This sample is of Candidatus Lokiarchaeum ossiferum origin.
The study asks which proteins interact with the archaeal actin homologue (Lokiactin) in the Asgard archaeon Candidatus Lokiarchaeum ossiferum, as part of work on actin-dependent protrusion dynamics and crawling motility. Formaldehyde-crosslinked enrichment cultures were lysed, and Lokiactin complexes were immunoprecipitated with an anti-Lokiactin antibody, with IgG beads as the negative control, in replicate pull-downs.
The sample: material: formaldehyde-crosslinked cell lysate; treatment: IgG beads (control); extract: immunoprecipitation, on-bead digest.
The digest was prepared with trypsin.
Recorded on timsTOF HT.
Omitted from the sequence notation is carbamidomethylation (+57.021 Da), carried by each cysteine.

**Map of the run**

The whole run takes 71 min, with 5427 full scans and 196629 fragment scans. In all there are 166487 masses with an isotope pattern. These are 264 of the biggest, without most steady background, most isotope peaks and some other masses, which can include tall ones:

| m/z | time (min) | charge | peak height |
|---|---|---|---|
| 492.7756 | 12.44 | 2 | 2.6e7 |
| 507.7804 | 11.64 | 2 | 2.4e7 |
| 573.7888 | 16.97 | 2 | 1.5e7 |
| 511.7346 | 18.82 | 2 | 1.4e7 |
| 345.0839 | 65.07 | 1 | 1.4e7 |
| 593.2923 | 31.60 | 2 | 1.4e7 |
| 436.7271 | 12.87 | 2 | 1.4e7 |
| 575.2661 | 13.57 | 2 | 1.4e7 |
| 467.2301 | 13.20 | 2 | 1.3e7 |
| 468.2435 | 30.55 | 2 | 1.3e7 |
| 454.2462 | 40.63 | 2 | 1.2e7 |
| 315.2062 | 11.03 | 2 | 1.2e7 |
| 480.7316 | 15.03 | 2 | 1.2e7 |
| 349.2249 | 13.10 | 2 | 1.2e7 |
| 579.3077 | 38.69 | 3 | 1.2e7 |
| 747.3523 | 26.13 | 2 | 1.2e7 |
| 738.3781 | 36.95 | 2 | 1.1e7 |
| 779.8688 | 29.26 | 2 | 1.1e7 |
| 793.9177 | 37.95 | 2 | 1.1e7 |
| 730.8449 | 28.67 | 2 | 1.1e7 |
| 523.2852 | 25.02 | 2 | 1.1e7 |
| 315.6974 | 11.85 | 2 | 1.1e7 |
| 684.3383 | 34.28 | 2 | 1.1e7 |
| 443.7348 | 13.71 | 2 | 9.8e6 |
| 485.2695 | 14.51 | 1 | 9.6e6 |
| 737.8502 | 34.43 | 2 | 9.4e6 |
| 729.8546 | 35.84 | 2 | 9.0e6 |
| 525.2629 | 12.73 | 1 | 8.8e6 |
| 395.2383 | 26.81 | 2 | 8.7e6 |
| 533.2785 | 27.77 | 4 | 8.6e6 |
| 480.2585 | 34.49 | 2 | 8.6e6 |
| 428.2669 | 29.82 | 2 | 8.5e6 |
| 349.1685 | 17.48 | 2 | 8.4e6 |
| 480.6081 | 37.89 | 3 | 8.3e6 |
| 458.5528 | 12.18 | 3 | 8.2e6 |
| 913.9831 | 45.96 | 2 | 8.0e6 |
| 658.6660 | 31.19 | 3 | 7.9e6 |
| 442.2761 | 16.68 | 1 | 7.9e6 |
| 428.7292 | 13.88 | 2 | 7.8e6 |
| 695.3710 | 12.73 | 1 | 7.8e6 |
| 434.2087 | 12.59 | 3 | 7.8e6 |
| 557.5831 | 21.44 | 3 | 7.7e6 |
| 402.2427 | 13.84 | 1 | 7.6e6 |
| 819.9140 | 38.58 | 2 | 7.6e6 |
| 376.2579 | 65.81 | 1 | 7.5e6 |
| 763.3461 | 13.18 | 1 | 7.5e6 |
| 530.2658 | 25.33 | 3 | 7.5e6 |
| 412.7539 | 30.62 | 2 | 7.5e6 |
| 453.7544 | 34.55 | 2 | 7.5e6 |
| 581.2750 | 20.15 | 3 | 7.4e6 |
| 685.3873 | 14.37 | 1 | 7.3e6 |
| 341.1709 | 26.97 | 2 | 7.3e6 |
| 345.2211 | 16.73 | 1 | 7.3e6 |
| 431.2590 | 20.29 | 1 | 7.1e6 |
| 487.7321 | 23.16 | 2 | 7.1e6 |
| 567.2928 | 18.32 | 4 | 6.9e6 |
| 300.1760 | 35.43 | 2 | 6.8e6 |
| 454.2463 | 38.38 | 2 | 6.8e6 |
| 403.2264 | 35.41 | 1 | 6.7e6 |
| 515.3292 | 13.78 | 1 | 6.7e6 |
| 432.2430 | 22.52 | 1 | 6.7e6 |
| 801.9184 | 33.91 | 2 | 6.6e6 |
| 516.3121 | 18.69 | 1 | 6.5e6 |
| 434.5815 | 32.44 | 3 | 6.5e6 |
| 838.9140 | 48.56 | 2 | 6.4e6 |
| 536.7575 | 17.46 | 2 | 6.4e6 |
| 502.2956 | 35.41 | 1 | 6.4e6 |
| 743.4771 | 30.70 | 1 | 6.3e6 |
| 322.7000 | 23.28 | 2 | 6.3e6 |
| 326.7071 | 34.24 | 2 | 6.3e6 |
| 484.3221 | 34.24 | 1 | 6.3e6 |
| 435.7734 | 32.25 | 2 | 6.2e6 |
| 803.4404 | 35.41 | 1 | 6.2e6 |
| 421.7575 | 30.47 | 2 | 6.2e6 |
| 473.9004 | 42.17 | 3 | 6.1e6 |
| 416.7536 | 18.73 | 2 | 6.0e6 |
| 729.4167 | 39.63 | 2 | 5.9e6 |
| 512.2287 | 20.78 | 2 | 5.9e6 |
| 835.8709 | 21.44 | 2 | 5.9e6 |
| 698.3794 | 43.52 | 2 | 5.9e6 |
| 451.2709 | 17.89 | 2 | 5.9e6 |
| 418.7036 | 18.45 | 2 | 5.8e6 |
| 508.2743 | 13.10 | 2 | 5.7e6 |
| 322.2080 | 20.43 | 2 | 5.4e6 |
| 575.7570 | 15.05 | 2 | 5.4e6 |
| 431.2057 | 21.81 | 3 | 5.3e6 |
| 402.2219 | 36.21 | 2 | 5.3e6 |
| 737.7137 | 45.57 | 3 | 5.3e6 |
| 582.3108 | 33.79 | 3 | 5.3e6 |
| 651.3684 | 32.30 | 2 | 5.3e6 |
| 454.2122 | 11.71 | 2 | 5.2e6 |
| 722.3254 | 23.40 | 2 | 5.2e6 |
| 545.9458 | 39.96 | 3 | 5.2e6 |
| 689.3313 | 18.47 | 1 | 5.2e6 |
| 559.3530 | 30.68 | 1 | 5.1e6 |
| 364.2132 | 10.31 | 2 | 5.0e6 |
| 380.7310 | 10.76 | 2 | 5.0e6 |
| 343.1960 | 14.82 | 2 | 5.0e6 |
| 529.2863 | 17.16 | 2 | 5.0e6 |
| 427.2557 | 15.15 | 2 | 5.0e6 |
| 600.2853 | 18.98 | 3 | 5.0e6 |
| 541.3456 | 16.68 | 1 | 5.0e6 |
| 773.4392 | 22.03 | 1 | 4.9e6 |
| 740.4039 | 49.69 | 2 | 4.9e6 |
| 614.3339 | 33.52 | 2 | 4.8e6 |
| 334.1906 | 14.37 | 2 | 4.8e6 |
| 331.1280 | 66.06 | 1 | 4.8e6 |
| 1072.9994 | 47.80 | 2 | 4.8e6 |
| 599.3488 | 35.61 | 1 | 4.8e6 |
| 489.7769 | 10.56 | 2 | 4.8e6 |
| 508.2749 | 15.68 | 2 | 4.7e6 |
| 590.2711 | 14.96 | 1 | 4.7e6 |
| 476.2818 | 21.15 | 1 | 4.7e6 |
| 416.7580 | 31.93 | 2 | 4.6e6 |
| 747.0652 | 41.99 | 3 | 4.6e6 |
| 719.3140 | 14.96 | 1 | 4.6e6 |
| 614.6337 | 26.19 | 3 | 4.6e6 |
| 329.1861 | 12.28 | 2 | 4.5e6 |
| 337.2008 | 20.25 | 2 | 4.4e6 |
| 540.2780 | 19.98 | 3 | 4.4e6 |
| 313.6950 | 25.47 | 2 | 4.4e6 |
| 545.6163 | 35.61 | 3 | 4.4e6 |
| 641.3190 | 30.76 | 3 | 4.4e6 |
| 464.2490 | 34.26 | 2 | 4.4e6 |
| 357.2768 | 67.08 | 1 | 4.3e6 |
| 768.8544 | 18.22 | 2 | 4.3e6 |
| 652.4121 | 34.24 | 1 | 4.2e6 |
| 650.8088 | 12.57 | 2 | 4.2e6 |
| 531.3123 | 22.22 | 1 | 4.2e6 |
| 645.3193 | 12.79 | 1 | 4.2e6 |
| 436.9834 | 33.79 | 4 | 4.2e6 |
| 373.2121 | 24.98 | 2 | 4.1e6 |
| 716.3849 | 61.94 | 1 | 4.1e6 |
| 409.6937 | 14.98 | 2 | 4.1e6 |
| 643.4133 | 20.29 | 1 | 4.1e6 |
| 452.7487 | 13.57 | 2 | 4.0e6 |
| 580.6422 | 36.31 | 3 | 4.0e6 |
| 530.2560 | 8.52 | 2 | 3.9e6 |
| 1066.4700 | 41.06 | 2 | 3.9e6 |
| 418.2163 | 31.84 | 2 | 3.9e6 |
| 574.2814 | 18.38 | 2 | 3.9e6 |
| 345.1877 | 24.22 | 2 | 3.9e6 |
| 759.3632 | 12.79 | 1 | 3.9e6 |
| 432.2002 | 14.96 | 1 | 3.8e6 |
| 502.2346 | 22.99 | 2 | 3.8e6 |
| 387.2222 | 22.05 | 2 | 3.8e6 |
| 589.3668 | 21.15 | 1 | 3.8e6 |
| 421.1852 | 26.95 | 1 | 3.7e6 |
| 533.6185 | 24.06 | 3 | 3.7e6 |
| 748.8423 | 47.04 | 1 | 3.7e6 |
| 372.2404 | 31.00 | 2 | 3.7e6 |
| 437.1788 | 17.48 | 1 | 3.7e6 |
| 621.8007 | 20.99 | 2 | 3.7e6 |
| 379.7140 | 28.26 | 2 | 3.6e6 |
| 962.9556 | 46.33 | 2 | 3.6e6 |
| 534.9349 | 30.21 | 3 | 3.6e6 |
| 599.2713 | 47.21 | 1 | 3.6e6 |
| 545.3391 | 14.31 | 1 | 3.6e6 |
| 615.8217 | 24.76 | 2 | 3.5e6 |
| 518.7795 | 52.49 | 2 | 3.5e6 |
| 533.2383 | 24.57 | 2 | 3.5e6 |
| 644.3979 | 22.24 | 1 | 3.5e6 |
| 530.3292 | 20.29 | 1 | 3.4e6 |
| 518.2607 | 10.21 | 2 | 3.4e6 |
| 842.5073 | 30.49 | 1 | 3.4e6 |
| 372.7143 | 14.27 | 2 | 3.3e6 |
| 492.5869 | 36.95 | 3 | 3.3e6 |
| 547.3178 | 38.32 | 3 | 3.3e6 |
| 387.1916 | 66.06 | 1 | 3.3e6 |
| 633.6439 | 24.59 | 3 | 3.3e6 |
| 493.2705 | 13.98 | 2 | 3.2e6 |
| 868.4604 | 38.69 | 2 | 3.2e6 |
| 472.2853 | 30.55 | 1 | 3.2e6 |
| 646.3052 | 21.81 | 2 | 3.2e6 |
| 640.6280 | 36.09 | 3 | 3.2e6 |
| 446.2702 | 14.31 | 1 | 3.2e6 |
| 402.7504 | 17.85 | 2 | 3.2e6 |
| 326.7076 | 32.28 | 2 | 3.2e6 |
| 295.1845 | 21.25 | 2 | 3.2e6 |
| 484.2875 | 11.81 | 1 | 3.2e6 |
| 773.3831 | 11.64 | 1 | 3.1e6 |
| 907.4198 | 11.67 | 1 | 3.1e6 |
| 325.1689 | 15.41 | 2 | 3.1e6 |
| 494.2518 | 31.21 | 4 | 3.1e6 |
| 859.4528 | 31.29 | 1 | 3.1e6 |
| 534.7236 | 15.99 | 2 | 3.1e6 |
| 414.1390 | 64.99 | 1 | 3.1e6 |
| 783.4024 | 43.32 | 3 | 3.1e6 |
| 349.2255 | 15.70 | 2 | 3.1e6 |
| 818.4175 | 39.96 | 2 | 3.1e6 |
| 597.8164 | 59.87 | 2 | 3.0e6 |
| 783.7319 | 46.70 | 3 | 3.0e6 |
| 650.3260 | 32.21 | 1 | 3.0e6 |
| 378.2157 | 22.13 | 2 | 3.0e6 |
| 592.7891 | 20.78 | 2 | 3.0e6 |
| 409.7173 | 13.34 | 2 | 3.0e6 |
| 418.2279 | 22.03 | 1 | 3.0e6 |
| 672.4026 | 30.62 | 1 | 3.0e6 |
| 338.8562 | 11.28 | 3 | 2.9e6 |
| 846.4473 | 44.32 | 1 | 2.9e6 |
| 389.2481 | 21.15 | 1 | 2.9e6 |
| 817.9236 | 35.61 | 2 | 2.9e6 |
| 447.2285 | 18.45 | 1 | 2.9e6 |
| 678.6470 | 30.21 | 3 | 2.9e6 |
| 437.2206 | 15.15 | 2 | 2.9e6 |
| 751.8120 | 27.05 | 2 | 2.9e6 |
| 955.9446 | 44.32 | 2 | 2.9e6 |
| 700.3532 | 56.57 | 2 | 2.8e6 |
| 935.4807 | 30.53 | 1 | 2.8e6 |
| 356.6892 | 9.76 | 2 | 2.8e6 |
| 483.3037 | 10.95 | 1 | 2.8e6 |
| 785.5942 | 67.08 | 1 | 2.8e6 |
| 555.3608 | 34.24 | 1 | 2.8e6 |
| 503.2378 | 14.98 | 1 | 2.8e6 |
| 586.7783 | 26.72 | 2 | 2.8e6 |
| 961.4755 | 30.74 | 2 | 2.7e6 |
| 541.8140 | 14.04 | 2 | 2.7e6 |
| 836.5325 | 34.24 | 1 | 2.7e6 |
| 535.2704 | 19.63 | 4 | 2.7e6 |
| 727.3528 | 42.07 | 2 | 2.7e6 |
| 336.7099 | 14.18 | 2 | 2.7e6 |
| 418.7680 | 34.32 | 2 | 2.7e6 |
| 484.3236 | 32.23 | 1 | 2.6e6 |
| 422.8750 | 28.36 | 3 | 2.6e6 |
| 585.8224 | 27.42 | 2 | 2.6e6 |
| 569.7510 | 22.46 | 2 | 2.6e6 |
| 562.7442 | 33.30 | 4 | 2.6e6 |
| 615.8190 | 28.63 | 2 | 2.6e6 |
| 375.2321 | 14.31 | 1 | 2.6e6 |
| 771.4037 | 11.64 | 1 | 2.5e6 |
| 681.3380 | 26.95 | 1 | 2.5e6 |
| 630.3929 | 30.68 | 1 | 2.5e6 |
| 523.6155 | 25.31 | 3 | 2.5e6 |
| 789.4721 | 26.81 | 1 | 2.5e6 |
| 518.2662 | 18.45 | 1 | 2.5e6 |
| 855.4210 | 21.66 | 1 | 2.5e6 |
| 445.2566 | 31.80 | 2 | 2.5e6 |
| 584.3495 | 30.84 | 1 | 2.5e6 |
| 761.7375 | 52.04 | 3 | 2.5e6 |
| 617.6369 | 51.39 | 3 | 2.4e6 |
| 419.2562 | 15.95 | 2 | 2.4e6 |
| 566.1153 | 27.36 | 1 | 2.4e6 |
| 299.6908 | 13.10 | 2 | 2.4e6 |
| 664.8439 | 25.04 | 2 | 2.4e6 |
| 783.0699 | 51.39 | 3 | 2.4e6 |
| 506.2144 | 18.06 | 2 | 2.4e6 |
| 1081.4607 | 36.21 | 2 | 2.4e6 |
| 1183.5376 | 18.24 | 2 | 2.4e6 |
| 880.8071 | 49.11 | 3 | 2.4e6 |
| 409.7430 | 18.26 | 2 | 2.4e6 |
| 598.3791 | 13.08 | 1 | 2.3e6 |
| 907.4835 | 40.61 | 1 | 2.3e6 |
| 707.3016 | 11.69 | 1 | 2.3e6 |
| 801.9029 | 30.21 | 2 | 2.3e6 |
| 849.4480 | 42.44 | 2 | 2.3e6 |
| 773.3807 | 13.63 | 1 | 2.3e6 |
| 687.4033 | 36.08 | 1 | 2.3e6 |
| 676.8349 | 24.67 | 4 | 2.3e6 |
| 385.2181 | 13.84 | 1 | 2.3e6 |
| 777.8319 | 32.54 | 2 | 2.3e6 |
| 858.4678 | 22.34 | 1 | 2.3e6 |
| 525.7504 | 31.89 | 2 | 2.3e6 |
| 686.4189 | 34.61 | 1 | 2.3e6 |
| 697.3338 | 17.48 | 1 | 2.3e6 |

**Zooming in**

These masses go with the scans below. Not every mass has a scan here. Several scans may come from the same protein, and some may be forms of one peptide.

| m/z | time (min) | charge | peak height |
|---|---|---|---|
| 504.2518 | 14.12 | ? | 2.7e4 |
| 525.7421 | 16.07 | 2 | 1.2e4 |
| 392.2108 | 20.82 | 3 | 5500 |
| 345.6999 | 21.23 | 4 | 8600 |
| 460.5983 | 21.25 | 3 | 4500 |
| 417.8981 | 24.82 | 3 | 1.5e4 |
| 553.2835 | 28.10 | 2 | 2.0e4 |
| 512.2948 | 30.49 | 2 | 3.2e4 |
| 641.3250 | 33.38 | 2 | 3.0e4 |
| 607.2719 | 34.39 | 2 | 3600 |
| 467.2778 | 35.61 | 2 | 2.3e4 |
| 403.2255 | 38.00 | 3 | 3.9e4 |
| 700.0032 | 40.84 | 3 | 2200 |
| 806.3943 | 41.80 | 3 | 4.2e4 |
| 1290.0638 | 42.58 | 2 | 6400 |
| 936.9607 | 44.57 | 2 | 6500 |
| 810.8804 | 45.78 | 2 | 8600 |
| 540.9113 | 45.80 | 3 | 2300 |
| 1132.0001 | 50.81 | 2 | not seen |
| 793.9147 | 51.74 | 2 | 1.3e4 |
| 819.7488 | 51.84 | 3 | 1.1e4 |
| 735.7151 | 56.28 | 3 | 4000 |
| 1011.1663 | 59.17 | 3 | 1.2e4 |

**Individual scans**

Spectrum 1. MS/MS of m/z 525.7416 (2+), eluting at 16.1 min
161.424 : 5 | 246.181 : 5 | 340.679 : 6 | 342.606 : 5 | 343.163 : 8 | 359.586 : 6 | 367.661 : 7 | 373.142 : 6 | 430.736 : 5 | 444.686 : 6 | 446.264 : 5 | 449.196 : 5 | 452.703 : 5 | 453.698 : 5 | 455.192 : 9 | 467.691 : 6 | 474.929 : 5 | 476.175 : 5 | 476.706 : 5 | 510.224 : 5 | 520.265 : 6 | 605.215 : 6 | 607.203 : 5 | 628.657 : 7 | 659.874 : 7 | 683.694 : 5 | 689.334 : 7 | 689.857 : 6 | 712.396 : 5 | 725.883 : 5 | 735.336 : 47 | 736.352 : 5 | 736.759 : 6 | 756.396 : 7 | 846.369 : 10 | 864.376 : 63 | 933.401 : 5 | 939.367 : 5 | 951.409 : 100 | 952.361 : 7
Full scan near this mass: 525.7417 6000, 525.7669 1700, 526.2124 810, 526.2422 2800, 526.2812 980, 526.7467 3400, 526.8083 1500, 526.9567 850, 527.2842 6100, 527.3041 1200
Proposed sequence: VSECEEAVK
Confidence: 99%
Also possible: none found
Protein: Galactokinase (galK, A0ABY6HQW0)
Annotated peaks: 951.409 y(8), 864.376 y(7), 735.336 y(6), 846.369 y(7)-H2O, 605.215 b(5), 467.691 y(8)-NH3++, 476.175 b(4), 933.401 y(8)-H2O, 246.181 y(2), 446.264 y(4)

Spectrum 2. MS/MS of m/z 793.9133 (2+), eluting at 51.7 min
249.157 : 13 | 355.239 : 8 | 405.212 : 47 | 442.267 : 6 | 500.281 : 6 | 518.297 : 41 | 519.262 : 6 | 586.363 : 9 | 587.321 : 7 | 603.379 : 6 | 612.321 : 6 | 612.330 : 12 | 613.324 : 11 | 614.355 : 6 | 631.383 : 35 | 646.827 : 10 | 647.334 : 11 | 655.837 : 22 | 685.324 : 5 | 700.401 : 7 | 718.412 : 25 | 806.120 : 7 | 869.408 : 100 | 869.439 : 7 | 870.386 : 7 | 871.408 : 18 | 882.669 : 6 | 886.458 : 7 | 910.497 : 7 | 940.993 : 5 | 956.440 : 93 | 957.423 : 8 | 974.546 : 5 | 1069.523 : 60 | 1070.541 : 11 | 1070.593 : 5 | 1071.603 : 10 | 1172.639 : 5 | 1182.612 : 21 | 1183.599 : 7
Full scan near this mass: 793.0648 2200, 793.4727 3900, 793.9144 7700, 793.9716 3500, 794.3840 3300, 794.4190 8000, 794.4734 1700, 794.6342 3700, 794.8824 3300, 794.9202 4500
Proposed sequence: YIQILSPCPPGWR
Confidence: 99%
Also possible: none found
Protein: Pyruvate synthase subunit PorB (NEF87_002422, A0ABY6HTD5)
Annotated peaks: 869.408 y(7), 956.440 y(8), 1069.523 y(9), 405.212 b(3), 518.297 b(4), 631.383 b(5), 718.412 b(6), 655.837 y(11)++, 1182.612 y(10), 249.157 a(2), 647.334 y(11)-H2O++ isotope, 646.827 y(11)-H2O++, 700.401 b(6)-H2O, 614.355 b(5)-NH3, 442.267 internal QILS, 612.321 y(5), 500.281 b(4)-H2O

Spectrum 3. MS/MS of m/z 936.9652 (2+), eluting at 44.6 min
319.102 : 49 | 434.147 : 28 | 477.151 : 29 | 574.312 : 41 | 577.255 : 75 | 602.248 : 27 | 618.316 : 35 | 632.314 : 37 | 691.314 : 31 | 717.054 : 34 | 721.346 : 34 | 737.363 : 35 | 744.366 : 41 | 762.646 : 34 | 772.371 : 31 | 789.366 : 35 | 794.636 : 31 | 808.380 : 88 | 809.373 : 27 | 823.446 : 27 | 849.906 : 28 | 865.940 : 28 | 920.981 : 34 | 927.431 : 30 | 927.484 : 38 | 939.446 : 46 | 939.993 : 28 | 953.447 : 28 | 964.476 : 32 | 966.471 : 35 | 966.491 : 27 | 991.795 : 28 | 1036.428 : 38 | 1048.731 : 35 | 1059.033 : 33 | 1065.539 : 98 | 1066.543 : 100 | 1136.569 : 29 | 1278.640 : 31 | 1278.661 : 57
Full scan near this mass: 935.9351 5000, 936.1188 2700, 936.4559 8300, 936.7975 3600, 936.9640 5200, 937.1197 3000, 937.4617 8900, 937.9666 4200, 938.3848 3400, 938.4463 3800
Proposed sequence: SGYSSLGGVVGATYPAQMK
Confidence: 90%
Also possible: none found
Protein: Orotidine 5'-phosphate decarboxylase (pyrF, A0ABY6I268)
Annotated peaks: 1066.543 y(10) isotope, 1065.539 y(10), 808.380 b(9), 577.255 b(6)-H2O, 1278.661 y(13), 574.312 y(5), 737.363 y(6), 966.471 y(9), 964.476 b(11), 691.314 b(8)-H2O, 1136.569 b(13)

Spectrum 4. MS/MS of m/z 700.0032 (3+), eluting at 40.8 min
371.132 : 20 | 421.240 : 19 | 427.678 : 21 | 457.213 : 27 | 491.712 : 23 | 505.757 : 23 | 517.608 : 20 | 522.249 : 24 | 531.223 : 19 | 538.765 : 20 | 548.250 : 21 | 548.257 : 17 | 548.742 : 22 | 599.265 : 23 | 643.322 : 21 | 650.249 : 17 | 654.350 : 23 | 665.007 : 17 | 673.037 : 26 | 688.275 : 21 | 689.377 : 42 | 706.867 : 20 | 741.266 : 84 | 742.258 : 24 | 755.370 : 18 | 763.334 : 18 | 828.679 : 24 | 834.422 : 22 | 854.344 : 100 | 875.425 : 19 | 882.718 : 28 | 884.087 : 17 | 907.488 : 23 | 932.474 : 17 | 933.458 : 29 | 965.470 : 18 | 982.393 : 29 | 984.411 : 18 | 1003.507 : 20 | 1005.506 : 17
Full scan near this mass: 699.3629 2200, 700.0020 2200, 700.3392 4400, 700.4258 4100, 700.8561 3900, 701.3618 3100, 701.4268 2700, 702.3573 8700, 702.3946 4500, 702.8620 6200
Proposed sequence: NHEEACIQIANEIGADSVK
Confidence: 90%
Also possible: none found
Protein: Amidophosphoribosyltransferase (purF, A0ABY6I124)
Annotated peaks: 854.344 b(7), 741.266 b(6), 689.377 y(7), 982.393 b(8), 491.712 b(8)++, 427.678 b(7)++, 548.250 b(9)++, 1003.507 y(10), 371.132 b(6)++, 932.474 y(9)

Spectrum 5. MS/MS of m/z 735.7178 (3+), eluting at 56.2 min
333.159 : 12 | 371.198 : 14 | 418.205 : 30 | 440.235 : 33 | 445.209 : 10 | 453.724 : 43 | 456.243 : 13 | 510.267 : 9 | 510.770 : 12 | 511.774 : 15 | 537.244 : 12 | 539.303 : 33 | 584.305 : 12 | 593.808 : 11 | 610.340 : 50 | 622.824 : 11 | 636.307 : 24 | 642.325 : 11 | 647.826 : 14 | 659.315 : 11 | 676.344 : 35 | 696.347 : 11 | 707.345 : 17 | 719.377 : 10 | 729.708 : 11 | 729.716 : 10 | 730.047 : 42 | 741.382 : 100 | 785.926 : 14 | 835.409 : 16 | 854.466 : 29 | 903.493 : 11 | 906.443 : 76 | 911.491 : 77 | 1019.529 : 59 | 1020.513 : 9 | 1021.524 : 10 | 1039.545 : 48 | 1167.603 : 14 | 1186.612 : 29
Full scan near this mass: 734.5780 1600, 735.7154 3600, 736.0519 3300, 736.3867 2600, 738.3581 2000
Proposed sequence: NPSTHVAQAIFQGLMAVQHR
Confidence: 99%
Also possible: none found
Protein: Amidophosphoribosyltransferase (purF, A0ABY6I124)
Annotated peaks: 741.382 y(6), 911.491 y(8), 906.443 b(9), 1019.529 b(10), 610.340 y(5), 1039.545 y(9), 453.724 b(9)++, 730.047 parent-NH3+++, 676.344 b(13)++, 440.235 y(3), 539.303 y(4), 418.205 b(8)++, 1186.612 y(10), 854.466 y(7), 636.307 b(6), 707.345 b(7), 835.409 b(8), 647.826 b(12)++, 371.198 y(6)++, 456.243 y(8)++, 537.244 b(5), 593.808 y(10)++, 903.493 y(16)++, 729.716 parent-H2O+++, 445.209 b(9)-NH3++, 510.267 b(10)++

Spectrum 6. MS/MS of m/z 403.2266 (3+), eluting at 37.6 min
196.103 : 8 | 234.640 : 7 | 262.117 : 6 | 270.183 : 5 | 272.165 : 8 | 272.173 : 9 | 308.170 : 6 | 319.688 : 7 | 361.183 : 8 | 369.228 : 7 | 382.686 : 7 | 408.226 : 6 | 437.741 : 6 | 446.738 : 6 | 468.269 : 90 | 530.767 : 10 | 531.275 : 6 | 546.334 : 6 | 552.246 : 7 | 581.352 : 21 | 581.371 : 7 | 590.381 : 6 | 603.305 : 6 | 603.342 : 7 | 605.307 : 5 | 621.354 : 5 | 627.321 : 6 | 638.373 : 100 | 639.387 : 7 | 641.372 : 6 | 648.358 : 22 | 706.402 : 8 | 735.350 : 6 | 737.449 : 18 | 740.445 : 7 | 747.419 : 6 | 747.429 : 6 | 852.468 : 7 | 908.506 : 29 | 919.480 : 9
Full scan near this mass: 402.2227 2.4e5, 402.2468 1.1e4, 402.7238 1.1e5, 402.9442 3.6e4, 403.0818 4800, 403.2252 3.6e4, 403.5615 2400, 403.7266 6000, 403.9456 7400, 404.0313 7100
Proposed sequence: LWGNVGIGHVR
Confidence: 99%
Also possible: none found
Protein: Amidophosphoribosyltransferase (purF, A0ABY6I124)
Annotated peaks: 638.373 y(6), 468.269 y(4), 908.506 y(9), 581.352 y(5), 737.449 y(7), 272.173 a(2), 234.640 y(4)++, 369.228 y(7)++, 319.688 y(6)++, 627.321 b(6), 308.170 internal IGH, 621.354 y(6)-NH3, 270.183 internal VGI

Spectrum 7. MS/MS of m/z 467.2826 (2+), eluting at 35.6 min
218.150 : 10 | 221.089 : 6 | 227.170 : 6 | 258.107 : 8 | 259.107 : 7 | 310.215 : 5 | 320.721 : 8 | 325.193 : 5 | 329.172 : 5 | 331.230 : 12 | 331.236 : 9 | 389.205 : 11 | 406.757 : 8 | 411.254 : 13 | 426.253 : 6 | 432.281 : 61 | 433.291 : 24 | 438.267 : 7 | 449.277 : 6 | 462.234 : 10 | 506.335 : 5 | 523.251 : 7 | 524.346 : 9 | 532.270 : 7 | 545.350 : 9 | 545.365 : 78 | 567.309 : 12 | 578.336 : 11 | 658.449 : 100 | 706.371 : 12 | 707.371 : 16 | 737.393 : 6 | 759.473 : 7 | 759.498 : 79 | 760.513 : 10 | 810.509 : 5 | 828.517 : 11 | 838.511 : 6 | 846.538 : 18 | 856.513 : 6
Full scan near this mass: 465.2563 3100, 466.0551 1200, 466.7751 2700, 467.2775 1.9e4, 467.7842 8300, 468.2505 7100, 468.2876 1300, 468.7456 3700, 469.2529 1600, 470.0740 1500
Proposed sequence: SSTLITLAK
Confidence: 99%
Also possible: none found
Protein: Transcription regulator AsnC/Lrp ligand binding domain-containing protein (NEF87_005023, A0ABY6HZC5)
Annotated peaks: 658.449 y(6), 759.498 y(7), 545.365 y(5), 432.281 y(4), 846.538 y(8), 389.205 b(4), 828.517 y(8)-H2O, 218.150 y(2), 331.236 y(3), 258.107 b(3)-H2O, 320.721 y(6)-H2O++

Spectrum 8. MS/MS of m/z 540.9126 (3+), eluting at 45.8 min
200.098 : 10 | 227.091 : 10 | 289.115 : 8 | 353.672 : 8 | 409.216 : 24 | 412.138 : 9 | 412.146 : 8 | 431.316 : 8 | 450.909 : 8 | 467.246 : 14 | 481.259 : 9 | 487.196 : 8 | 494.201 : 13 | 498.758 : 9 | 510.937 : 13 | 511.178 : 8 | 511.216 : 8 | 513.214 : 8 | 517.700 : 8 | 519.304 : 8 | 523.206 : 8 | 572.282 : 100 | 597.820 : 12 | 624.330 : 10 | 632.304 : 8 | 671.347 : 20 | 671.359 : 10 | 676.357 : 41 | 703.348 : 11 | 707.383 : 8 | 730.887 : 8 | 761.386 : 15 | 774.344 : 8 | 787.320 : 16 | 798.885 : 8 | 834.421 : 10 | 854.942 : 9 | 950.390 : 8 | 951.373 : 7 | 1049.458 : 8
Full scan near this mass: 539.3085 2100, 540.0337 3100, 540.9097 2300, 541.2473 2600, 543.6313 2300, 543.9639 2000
Proposed sequence: NHCVFEYVYFSR
Confidence: 99%
Also possible: none found
Protein: Amidophosphoribosyltransferase (purF, A0ABY6I124)
Annotated peaks: 572.282 y(4), 409.216 y(3), 671.347 y(5), 787.320 b(6), 834.421 y(6), 412.138 b(3), 511.216 b(4), 1049.458 b(8), 950.390 b(7)

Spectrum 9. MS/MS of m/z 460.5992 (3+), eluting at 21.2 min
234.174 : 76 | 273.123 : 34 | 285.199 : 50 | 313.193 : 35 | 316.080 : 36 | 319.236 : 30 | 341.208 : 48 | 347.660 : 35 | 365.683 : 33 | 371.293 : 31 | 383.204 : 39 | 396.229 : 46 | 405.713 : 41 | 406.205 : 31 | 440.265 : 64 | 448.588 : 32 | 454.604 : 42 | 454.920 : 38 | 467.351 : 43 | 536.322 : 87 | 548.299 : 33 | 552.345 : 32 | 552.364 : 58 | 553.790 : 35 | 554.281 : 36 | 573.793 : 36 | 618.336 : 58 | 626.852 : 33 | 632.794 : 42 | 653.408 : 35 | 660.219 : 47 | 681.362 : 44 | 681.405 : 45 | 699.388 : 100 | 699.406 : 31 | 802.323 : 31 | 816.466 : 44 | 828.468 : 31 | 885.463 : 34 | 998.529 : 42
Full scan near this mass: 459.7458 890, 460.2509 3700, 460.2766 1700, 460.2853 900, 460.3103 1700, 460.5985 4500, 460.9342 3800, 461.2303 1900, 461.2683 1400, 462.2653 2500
Proposed sequence: RKPLGEYFNKK
Confidence: 99%
Also possible: none found
Protein: Pyruvate synthase subunit PorB (NEF87_002422, A0ABY6HTD5)
Annotated peaks: 699.388 y(5), 536.322 y(4), 552.364 b(5), 285.199 b(2), 341.208 b(6)++, 681.405 b(6), 998.529 y(8), 454.604 parent-H2O+++, 405.713 y(6)-H2O++, 454.920 parent-NH3+++, 885.463 y(7), 548.299 y(9)++, 406.205 y(6)-NH3++

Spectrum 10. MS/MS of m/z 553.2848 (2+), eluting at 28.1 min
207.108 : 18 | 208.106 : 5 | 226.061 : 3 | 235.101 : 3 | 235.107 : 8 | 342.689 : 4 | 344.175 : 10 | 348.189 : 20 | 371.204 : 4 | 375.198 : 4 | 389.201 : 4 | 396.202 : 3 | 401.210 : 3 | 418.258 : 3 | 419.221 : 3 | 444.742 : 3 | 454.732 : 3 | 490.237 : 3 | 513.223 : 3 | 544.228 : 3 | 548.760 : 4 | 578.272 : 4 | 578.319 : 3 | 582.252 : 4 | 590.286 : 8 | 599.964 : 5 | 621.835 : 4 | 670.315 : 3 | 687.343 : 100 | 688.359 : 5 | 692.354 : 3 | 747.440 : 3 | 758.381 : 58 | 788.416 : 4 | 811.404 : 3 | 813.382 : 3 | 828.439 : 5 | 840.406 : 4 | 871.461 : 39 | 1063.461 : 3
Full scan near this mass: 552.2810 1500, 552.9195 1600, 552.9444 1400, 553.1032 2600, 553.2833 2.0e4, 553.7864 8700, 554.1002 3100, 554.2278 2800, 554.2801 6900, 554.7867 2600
Proposed sequence: SFIAPSQAER
Confidence: 99%
Also possible: none found
Protein: Amidophosphoribosyltransferase (purF, A0ABY6I124)
Annotated peaks: 687.343 y(6), 758.381 y(7), 871.461 y(8), 348.189 b(3), 344.175 y(6)++, 590.286 y(5), 235.107 b(2), 375.198 y(3), 670.315 y(6)-NH3, 419.221 b(4)

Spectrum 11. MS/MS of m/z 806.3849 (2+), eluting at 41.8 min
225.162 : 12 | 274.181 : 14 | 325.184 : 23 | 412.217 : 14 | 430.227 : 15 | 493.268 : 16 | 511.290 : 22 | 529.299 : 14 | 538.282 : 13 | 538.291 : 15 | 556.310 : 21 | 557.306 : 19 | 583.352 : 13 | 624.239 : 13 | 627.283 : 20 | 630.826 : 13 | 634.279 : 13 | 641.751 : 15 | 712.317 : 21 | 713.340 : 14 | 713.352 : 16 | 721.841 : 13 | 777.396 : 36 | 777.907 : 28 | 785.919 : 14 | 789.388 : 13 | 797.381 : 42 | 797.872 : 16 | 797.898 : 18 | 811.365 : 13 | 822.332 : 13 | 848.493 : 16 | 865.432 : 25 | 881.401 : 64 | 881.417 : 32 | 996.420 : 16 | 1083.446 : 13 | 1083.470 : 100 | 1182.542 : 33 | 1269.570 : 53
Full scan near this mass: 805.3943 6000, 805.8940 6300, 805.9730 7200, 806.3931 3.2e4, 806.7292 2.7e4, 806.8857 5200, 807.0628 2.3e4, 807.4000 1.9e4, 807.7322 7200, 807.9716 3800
Proposed sequence: VATASVSDPMDLYDK
Confidence: 90%
Also possible: none found
Protein: Pyruvate synthase subunit PorB (NEF87_002422, A0ABY6HTD5)
Annotated peaks: 1083.470 y(9), 881.401 y(7), 1269.570 y(11), 797.381 parent-H2O++, 1182.542 y(10), 325.184 b(4)-H2O, 511.290 b(6)-H2O, 712.317 y(13)-H2O++, 797.872 parent-NH3++, 996.420 y(8), 713.352 b(8)-H2O, 430.227 b(5), 538.291 y(4), 529.299 b(6), 412.217 b(5)-H2O

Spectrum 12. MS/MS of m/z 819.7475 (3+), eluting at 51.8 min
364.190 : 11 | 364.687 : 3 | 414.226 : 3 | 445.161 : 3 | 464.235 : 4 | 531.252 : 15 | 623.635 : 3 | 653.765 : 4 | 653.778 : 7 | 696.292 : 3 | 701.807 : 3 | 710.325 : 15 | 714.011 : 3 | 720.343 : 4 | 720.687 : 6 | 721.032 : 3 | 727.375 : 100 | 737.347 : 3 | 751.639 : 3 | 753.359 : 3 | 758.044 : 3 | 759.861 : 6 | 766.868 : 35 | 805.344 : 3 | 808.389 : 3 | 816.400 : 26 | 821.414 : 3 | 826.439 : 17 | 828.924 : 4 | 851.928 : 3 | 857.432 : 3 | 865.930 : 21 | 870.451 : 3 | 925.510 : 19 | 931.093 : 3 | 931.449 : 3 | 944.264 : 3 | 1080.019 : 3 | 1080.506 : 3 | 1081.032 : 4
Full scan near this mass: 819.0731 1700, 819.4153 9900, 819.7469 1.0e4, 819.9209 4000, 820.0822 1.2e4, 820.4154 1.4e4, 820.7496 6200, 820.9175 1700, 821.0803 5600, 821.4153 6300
Proposed sequence: ADEEFLNSREDIIVVPVPDSGR
Confidence: 90%
Also possible: none found
Protein: Amidophosphoribosyltransferase (purF, A0ABY6I124)
Annotated peaks: 727.375 y(7), 766.868 b(13)++, 816.400 b(14)++, 865.930 b(15)++, 925.510 y(9), 826.439 y(8), 531.252 y(5), 710.325 b(12)++, 364.190 y(7)++, 653.778 b(11)++, 701.807 b(12)-NH3++, 445.161 b(4)

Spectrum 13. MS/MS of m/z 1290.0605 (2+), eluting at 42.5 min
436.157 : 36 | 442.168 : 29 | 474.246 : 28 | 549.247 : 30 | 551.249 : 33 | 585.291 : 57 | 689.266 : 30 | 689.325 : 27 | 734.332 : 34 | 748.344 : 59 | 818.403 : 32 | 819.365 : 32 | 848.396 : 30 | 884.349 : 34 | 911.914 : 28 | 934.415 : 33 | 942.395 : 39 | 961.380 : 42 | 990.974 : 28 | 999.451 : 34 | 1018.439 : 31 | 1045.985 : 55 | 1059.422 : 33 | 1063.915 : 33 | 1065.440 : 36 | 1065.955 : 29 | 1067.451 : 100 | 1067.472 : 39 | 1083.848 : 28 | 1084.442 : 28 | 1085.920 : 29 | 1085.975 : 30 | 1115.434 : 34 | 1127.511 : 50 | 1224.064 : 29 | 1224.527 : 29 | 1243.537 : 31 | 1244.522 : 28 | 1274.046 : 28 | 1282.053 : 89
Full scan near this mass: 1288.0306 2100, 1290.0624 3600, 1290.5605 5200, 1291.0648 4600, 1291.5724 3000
Proposed sequence: NEDIIYVCYDNEAYQNTGNQR
Confidence: 60%
Also possible: none found
Protein: Pyruvate synthase subunit PorB (NEF87_002422, A0ABY6HTD5), if the peptide is right
Annotated peaks: 748.344 b(6), 585.291 b(5), 1224.527 y(20)-NH3++, 474.246 y(4), 689.325 y(6)

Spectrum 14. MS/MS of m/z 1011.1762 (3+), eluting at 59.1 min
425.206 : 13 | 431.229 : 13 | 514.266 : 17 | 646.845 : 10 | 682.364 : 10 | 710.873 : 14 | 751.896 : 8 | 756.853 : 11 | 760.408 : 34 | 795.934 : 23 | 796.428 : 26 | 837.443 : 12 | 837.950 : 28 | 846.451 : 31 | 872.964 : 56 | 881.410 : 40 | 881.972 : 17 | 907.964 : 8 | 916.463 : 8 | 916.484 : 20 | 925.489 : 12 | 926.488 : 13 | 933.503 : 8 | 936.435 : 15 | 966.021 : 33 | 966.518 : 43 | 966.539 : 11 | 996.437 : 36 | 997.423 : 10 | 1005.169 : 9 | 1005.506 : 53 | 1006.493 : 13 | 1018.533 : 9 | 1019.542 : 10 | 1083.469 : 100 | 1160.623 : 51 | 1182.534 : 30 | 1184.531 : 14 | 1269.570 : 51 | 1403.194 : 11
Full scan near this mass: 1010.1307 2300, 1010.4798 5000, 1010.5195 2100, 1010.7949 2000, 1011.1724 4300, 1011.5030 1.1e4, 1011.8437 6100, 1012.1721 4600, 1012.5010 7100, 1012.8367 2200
Against scan 11, the neutral mass is about 1419.75 Da heavier. The peaks in common include scan 11's y(7), y(8), y(9), y(10) and y(11).
Proposed sequence: NLPMIVAAHNVPYVATASVSDPMDLYDK
Confidence: 90%
Also possible: none found
Protein: Pyruvate synthase subunit PorB (NEF87_002422, A0ABY6HTD5)
Annotated peaks: 1083.469 y(9), 872.964 b(17)-H2O++, 1005.506 parent-NH3+++, 1160.623 b(11), 1269.570 y(11), 966.518 b(19)-NH3++, 881.410 y(7), 996.437 y(8), 760.408 b(14)++, 966.021 b(19)-H2O++, 846.451 b(16)++, 1182.534 y(10), 837.950 b(16)-NH3++, 795.934 b(15)++, 916.484 b(18)-H2O++, 881.972 b(17)++, 936.435 y(17)++, 710.873 b(13)++, 425.206 y(3), 431.229 internal PYVA, 925.489 b(18)++, 837.443 b(16)-H2O++, 756.853 y(14)++, 1018.533 b(20)++, 1005.169 parent-H2O+++, 751.896 b(14)-NH3++

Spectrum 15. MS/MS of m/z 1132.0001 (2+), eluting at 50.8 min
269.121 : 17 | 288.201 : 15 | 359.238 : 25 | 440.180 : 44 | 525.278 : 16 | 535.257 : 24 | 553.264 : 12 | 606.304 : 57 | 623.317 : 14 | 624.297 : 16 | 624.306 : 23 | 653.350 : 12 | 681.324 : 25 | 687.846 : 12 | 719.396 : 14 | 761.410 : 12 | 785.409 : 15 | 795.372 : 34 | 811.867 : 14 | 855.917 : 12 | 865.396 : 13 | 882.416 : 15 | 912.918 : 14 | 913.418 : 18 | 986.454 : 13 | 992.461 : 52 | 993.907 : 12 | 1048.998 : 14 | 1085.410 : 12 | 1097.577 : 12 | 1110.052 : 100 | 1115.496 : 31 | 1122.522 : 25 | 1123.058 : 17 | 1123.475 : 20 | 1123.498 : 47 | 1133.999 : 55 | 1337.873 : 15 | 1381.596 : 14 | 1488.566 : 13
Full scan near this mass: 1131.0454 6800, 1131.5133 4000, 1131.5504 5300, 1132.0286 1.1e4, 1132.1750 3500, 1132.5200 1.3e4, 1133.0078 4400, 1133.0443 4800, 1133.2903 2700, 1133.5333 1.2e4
Proposed sequence: EYFLAGNSTCQGCGLDMALR
Confidence: 99%
Also possible: none found
Protein: Pyruvate synthase subunit PorB (NEF87_002422, A0ABY6HTD5)
Annotated peaks: 992.461 y(9), 1123.498 parent-NH3++, 440.180 b(3), 795.372 b(7), 681.324 b(6), 359.238 y(3), 535.257 b(4)-H2O, 624.306 b(5), 288.201 y(2), 1381.596 y(12), 1488.566 b(13), 553.264 b(4)

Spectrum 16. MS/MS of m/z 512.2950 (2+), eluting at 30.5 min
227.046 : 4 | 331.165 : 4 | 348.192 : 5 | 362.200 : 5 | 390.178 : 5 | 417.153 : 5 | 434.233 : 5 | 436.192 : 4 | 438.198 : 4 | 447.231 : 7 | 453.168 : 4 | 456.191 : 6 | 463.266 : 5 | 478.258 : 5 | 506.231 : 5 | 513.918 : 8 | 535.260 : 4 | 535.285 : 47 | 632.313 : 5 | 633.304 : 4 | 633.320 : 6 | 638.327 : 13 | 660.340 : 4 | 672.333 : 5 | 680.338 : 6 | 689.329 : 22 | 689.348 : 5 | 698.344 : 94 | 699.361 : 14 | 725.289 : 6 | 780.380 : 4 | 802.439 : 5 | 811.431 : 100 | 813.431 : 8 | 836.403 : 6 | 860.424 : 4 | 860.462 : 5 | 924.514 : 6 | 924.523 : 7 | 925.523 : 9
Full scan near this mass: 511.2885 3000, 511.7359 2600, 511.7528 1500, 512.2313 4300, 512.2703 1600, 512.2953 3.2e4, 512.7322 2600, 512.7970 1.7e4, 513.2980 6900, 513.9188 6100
Proposed sequence: unassigned

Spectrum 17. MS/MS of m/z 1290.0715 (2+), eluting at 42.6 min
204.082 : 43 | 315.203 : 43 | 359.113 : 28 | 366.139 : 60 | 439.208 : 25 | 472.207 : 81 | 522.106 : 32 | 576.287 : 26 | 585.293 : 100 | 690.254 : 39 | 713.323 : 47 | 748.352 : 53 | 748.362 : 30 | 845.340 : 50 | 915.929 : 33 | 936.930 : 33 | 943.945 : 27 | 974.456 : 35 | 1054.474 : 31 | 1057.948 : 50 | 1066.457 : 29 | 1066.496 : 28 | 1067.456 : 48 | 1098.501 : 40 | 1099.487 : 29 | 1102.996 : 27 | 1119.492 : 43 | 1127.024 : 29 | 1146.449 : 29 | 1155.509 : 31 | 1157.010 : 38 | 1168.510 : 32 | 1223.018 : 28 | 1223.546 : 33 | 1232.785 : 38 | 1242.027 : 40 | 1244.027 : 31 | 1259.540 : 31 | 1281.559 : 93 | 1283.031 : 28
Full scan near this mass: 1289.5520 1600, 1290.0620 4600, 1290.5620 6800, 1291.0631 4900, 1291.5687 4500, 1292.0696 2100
Proposed sequence: NEDIIYVCYDNEAYQNTGNQR
Confidence: 90%
Also possible: none found
Protein: Pyruvate synthase subunit PorB (NEF87_002422, A0ABY6HTD5)
Annotated peaks: 585.293 b(5), 1281.559 parent-NH3++, 472.207 b(4), 748.352 b(6), 1168.510 y(19)++, 1054.474 y(17)++, 359.113 b(3)

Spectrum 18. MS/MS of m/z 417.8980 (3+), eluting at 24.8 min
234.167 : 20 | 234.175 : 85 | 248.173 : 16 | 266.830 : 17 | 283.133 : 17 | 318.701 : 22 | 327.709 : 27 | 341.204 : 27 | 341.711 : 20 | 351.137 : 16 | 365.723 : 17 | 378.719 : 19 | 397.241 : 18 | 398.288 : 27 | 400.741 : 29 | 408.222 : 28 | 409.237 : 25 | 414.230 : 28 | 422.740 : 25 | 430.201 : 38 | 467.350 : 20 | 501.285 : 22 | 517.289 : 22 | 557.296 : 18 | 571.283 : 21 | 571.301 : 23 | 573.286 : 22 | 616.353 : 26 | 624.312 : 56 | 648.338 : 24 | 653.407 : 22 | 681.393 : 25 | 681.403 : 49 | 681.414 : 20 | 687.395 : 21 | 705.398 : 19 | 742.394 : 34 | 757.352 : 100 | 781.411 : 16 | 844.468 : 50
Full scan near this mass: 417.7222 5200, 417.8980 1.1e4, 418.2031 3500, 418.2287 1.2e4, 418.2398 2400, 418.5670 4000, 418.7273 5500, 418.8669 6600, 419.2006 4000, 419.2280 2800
Against scan 9, the neutral mass is about 128.10 Da lighter. The peaks in common include that scan's b(6) and b(6)++. Moved by the same mass: that scan's y(4) to 408.222 (y(3) here), y(5) to 571.283 (y(4) here), y(7) to 757.352 (y(6) here).
Proposed sequence: RKPLGEYFNK
Confidence: 90%
Also possible: none found
Protein: Pyruvate synthase subunit PorB (NEF87_002422, A0ABY6HTD5)
Annotated peaks: 757.352 y(6), 844.468 b(7), 681.403 b(6), 414.230 b(7)-NH3++, 408.222 y(3), 341.204 b(6)++, 422.740 b(7)++, 653.407 a(6), 571.283 y(4), 248.173 b(4)++

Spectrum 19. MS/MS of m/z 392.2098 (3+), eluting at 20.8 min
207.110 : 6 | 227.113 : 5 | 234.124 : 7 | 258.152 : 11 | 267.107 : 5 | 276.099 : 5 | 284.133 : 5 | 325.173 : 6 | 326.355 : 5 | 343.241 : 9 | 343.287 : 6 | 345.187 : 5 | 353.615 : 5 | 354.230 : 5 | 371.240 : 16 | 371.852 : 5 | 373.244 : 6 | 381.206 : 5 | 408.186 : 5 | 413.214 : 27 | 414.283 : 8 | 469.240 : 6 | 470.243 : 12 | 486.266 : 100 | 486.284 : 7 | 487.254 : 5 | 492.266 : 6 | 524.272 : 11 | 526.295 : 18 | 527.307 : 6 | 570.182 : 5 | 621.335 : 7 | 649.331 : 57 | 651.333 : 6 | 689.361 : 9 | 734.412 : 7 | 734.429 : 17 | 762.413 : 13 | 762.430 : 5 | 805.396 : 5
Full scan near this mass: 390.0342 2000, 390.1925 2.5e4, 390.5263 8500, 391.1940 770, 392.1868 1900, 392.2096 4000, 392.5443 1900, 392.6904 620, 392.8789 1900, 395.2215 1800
Proposed sequence: RTIDYIHEK
Confidence: 99%
Also possible: none found
Protein: Orotidine 5'-phosphate decarboxylase (pyrF, A0ABY6I268)
Annotated peaks: 486.266 b(4), 649.331 b(5), 413.214 y(3), 526.295 y(4), 371.240 b(3), 762.413 b(6), 689.361 y(5), 343.241 a(3), 621.335 a(5), 469.240 b(4)-NH3, 207.110 y(3)++, 345.187 y(5)++, 267.107 internal HE

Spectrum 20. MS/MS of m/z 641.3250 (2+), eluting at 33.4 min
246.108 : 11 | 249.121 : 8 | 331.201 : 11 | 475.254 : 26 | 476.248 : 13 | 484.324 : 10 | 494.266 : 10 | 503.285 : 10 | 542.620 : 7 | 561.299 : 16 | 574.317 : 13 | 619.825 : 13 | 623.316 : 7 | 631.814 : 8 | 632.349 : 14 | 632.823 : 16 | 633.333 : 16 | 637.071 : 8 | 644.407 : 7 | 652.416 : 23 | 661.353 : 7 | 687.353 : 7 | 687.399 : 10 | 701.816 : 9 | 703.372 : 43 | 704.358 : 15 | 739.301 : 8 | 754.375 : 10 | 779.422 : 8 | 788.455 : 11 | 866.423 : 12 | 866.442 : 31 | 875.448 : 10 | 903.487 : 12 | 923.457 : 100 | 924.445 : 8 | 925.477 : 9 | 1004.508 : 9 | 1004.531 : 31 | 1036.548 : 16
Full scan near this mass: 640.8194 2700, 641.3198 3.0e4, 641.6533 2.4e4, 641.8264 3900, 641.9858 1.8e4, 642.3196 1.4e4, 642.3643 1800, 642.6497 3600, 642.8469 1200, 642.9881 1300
Proposed sequence: SSALGYAAESGIR
Confidence: 90%
Also possible: none found
Protein: Amidophosphoribosyltransferase (purF, A0ABY6I124)
Annotated peaks: 923.457 y(9), 703.372 y(7), 866.442 y(8), 1036.548 y(10), 561.299 y(5), 246.108 b(3)

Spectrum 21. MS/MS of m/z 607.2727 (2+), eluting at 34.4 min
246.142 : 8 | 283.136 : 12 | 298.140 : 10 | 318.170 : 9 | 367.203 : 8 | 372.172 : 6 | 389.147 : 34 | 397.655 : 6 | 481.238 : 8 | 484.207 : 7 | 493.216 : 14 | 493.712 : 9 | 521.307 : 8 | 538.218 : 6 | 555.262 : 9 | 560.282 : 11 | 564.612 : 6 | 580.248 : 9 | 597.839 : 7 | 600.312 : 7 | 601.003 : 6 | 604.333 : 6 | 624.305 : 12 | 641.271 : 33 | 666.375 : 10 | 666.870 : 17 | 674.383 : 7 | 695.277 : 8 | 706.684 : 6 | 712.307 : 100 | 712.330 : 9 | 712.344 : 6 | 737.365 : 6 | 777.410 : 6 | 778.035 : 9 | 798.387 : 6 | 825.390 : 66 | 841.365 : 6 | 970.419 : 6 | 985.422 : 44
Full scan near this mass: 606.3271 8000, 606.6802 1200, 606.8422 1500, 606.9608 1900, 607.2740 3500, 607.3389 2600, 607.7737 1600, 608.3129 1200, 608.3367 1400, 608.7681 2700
Proposed sequence: DLCLACYNGK
Confidence: 99%
Also possible: none found
Protein: Amidophosphoribosyltransferase (purF, A0ABY6I124)
Annotated peaks: 712.307 y(6), 825.390 y(7), 985.422 y(8), 389.147 b(3), 641.271 y(5), 493.216 y(8)++, 555.262 b(5)-H2O, 695.277 y(6)-NH3, 481.238 y(4)

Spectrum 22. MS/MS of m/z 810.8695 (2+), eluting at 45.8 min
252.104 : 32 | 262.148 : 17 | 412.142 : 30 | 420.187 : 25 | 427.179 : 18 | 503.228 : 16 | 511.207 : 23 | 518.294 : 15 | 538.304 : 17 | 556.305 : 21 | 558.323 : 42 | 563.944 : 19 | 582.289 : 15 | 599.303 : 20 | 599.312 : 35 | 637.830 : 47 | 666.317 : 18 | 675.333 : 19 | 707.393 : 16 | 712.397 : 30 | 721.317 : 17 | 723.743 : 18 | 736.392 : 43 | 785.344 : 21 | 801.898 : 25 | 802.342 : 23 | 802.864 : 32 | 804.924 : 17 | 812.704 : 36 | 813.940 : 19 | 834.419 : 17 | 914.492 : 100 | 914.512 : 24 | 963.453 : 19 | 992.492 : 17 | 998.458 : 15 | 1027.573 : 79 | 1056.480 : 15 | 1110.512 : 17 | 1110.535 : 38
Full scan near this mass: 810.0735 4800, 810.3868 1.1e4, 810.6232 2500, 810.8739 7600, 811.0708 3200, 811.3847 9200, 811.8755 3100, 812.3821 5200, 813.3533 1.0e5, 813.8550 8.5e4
Same neutral mass as scan 8, in a different charge state and at about the same time. The peaks in common include that scan's b(3), b(4) and y(6).
Proposed sequence: NHCVFEYVYFSR
Confidence: 90%
Also possible: none found
Protein: Amidophosphoribosyltransferase (purF, A0ABY6I124)
Annotated peaks: 1110.535 y(8), 412.142 b(3), 802.342 parent-NH3++, 511.207 b(4), 963.453 y(7), 834.419 y(6), 262.148 y(2)

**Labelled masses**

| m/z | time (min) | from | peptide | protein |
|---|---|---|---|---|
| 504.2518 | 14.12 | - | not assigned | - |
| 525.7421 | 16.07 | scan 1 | VSECEEAVK | galK |
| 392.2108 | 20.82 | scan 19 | RTIDYIHEK | pyrF |
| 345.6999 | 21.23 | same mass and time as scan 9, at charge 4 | RKPLGEYFNKK | Pyruvate synthase subunit PorB (A0ABY6HTD5) |
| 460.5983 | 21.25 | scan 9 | RKPLGEYFNKK | Pyruvate synthase subunit PorB (A0ABY6HTD5) |
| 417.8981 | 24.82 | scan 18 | RKPLGEYFNK | Pyruvate synthase subunit PorB (A0ABY6HTD5) |
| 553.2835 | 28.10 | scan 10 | SFIAPSQAER | purF |
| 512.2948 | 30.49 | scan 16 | not assigned | - |
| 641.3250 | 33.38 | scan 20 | SSALGYAAESGIR | purF |
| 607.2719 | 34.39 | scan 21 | DLCLACYNGK | purF |
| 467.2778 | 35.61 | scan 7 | SSTLITLAK | Transcription regulator AsnC/Lrp ligand binding domain-containing protein (A0ABY6HZC5) |
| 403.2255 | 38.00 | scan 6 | LWGNVGIGHVR | purF |
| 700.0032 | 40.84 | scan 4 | NHEEACIQIANEIGADSVK | purF |
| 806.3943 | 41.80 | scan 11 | VATASVSDPMDLYDK | Pyruvate synthase subunit PorB (A0ABY6HTD5) |
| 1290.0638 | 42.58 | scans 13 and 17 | NEDIIYVCYDNEAYQNTGNQR | Pyruvate synthase subunit PorB (A0ABY6HTD5) |
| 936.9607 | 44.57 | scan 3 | SGYSSLGGVVGATYPAQMK | pyrF |
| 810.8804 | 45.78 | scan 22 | NHCVFEYVYFSR | purF |
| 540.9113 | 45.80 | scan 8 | NHCVFEYVYFSR | purF |
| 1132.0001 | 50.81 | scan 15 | EYFLAGNSTCQGCGLDMALR | Pyruvate synthase subunit PorB (A0ABY6HTD5) |
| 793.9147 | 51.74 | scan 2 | YIQILSPCPPGWR | Pyruvate synthase subunit PorB (A0ABY6HTD5) |
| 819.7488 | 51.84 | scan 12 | ADEEFLNSREDIIVVPVPDSGR | purF |
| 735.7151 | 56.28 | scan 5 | NPSTHVAQAIFQGLMAVQHR | purF |
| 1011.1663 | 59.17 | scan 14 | NLPMIVAAHNVPYVATASVSDPMDLYDK | Pyruvate synthase subunit PorB (A0ABY6HTD5) |

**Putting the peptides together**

- Scans 2, 9, 11, 14, 15, 17 and 18: 7 peptides of Pyruvate synthase subunit PorB (NEF87_002422, A0ABY6HTD5). These scans cover residues 18-37, 125-145, 168-195, 207-219 and 263-273 of its 312 residues. Scan 13 may belong here too.
- Scans 3 and 19: 2 peptides of Orotidine 5'-phosphate decarboxylase (pyrF, A0ABY6I268). These scans cover residues 87-95 and 221-239 of its 329 residues.
- Scans 4, 5, 6, 8, 10, 12, 20, 21 and 22: 8 peptides of Amidophosphoribosyltransferase (purF, A0ABY6I124). These scans cover residues 25-44, 81-91, 258-269, 293-327, 341-350, 434-452 and 469-478 of its 495 residues.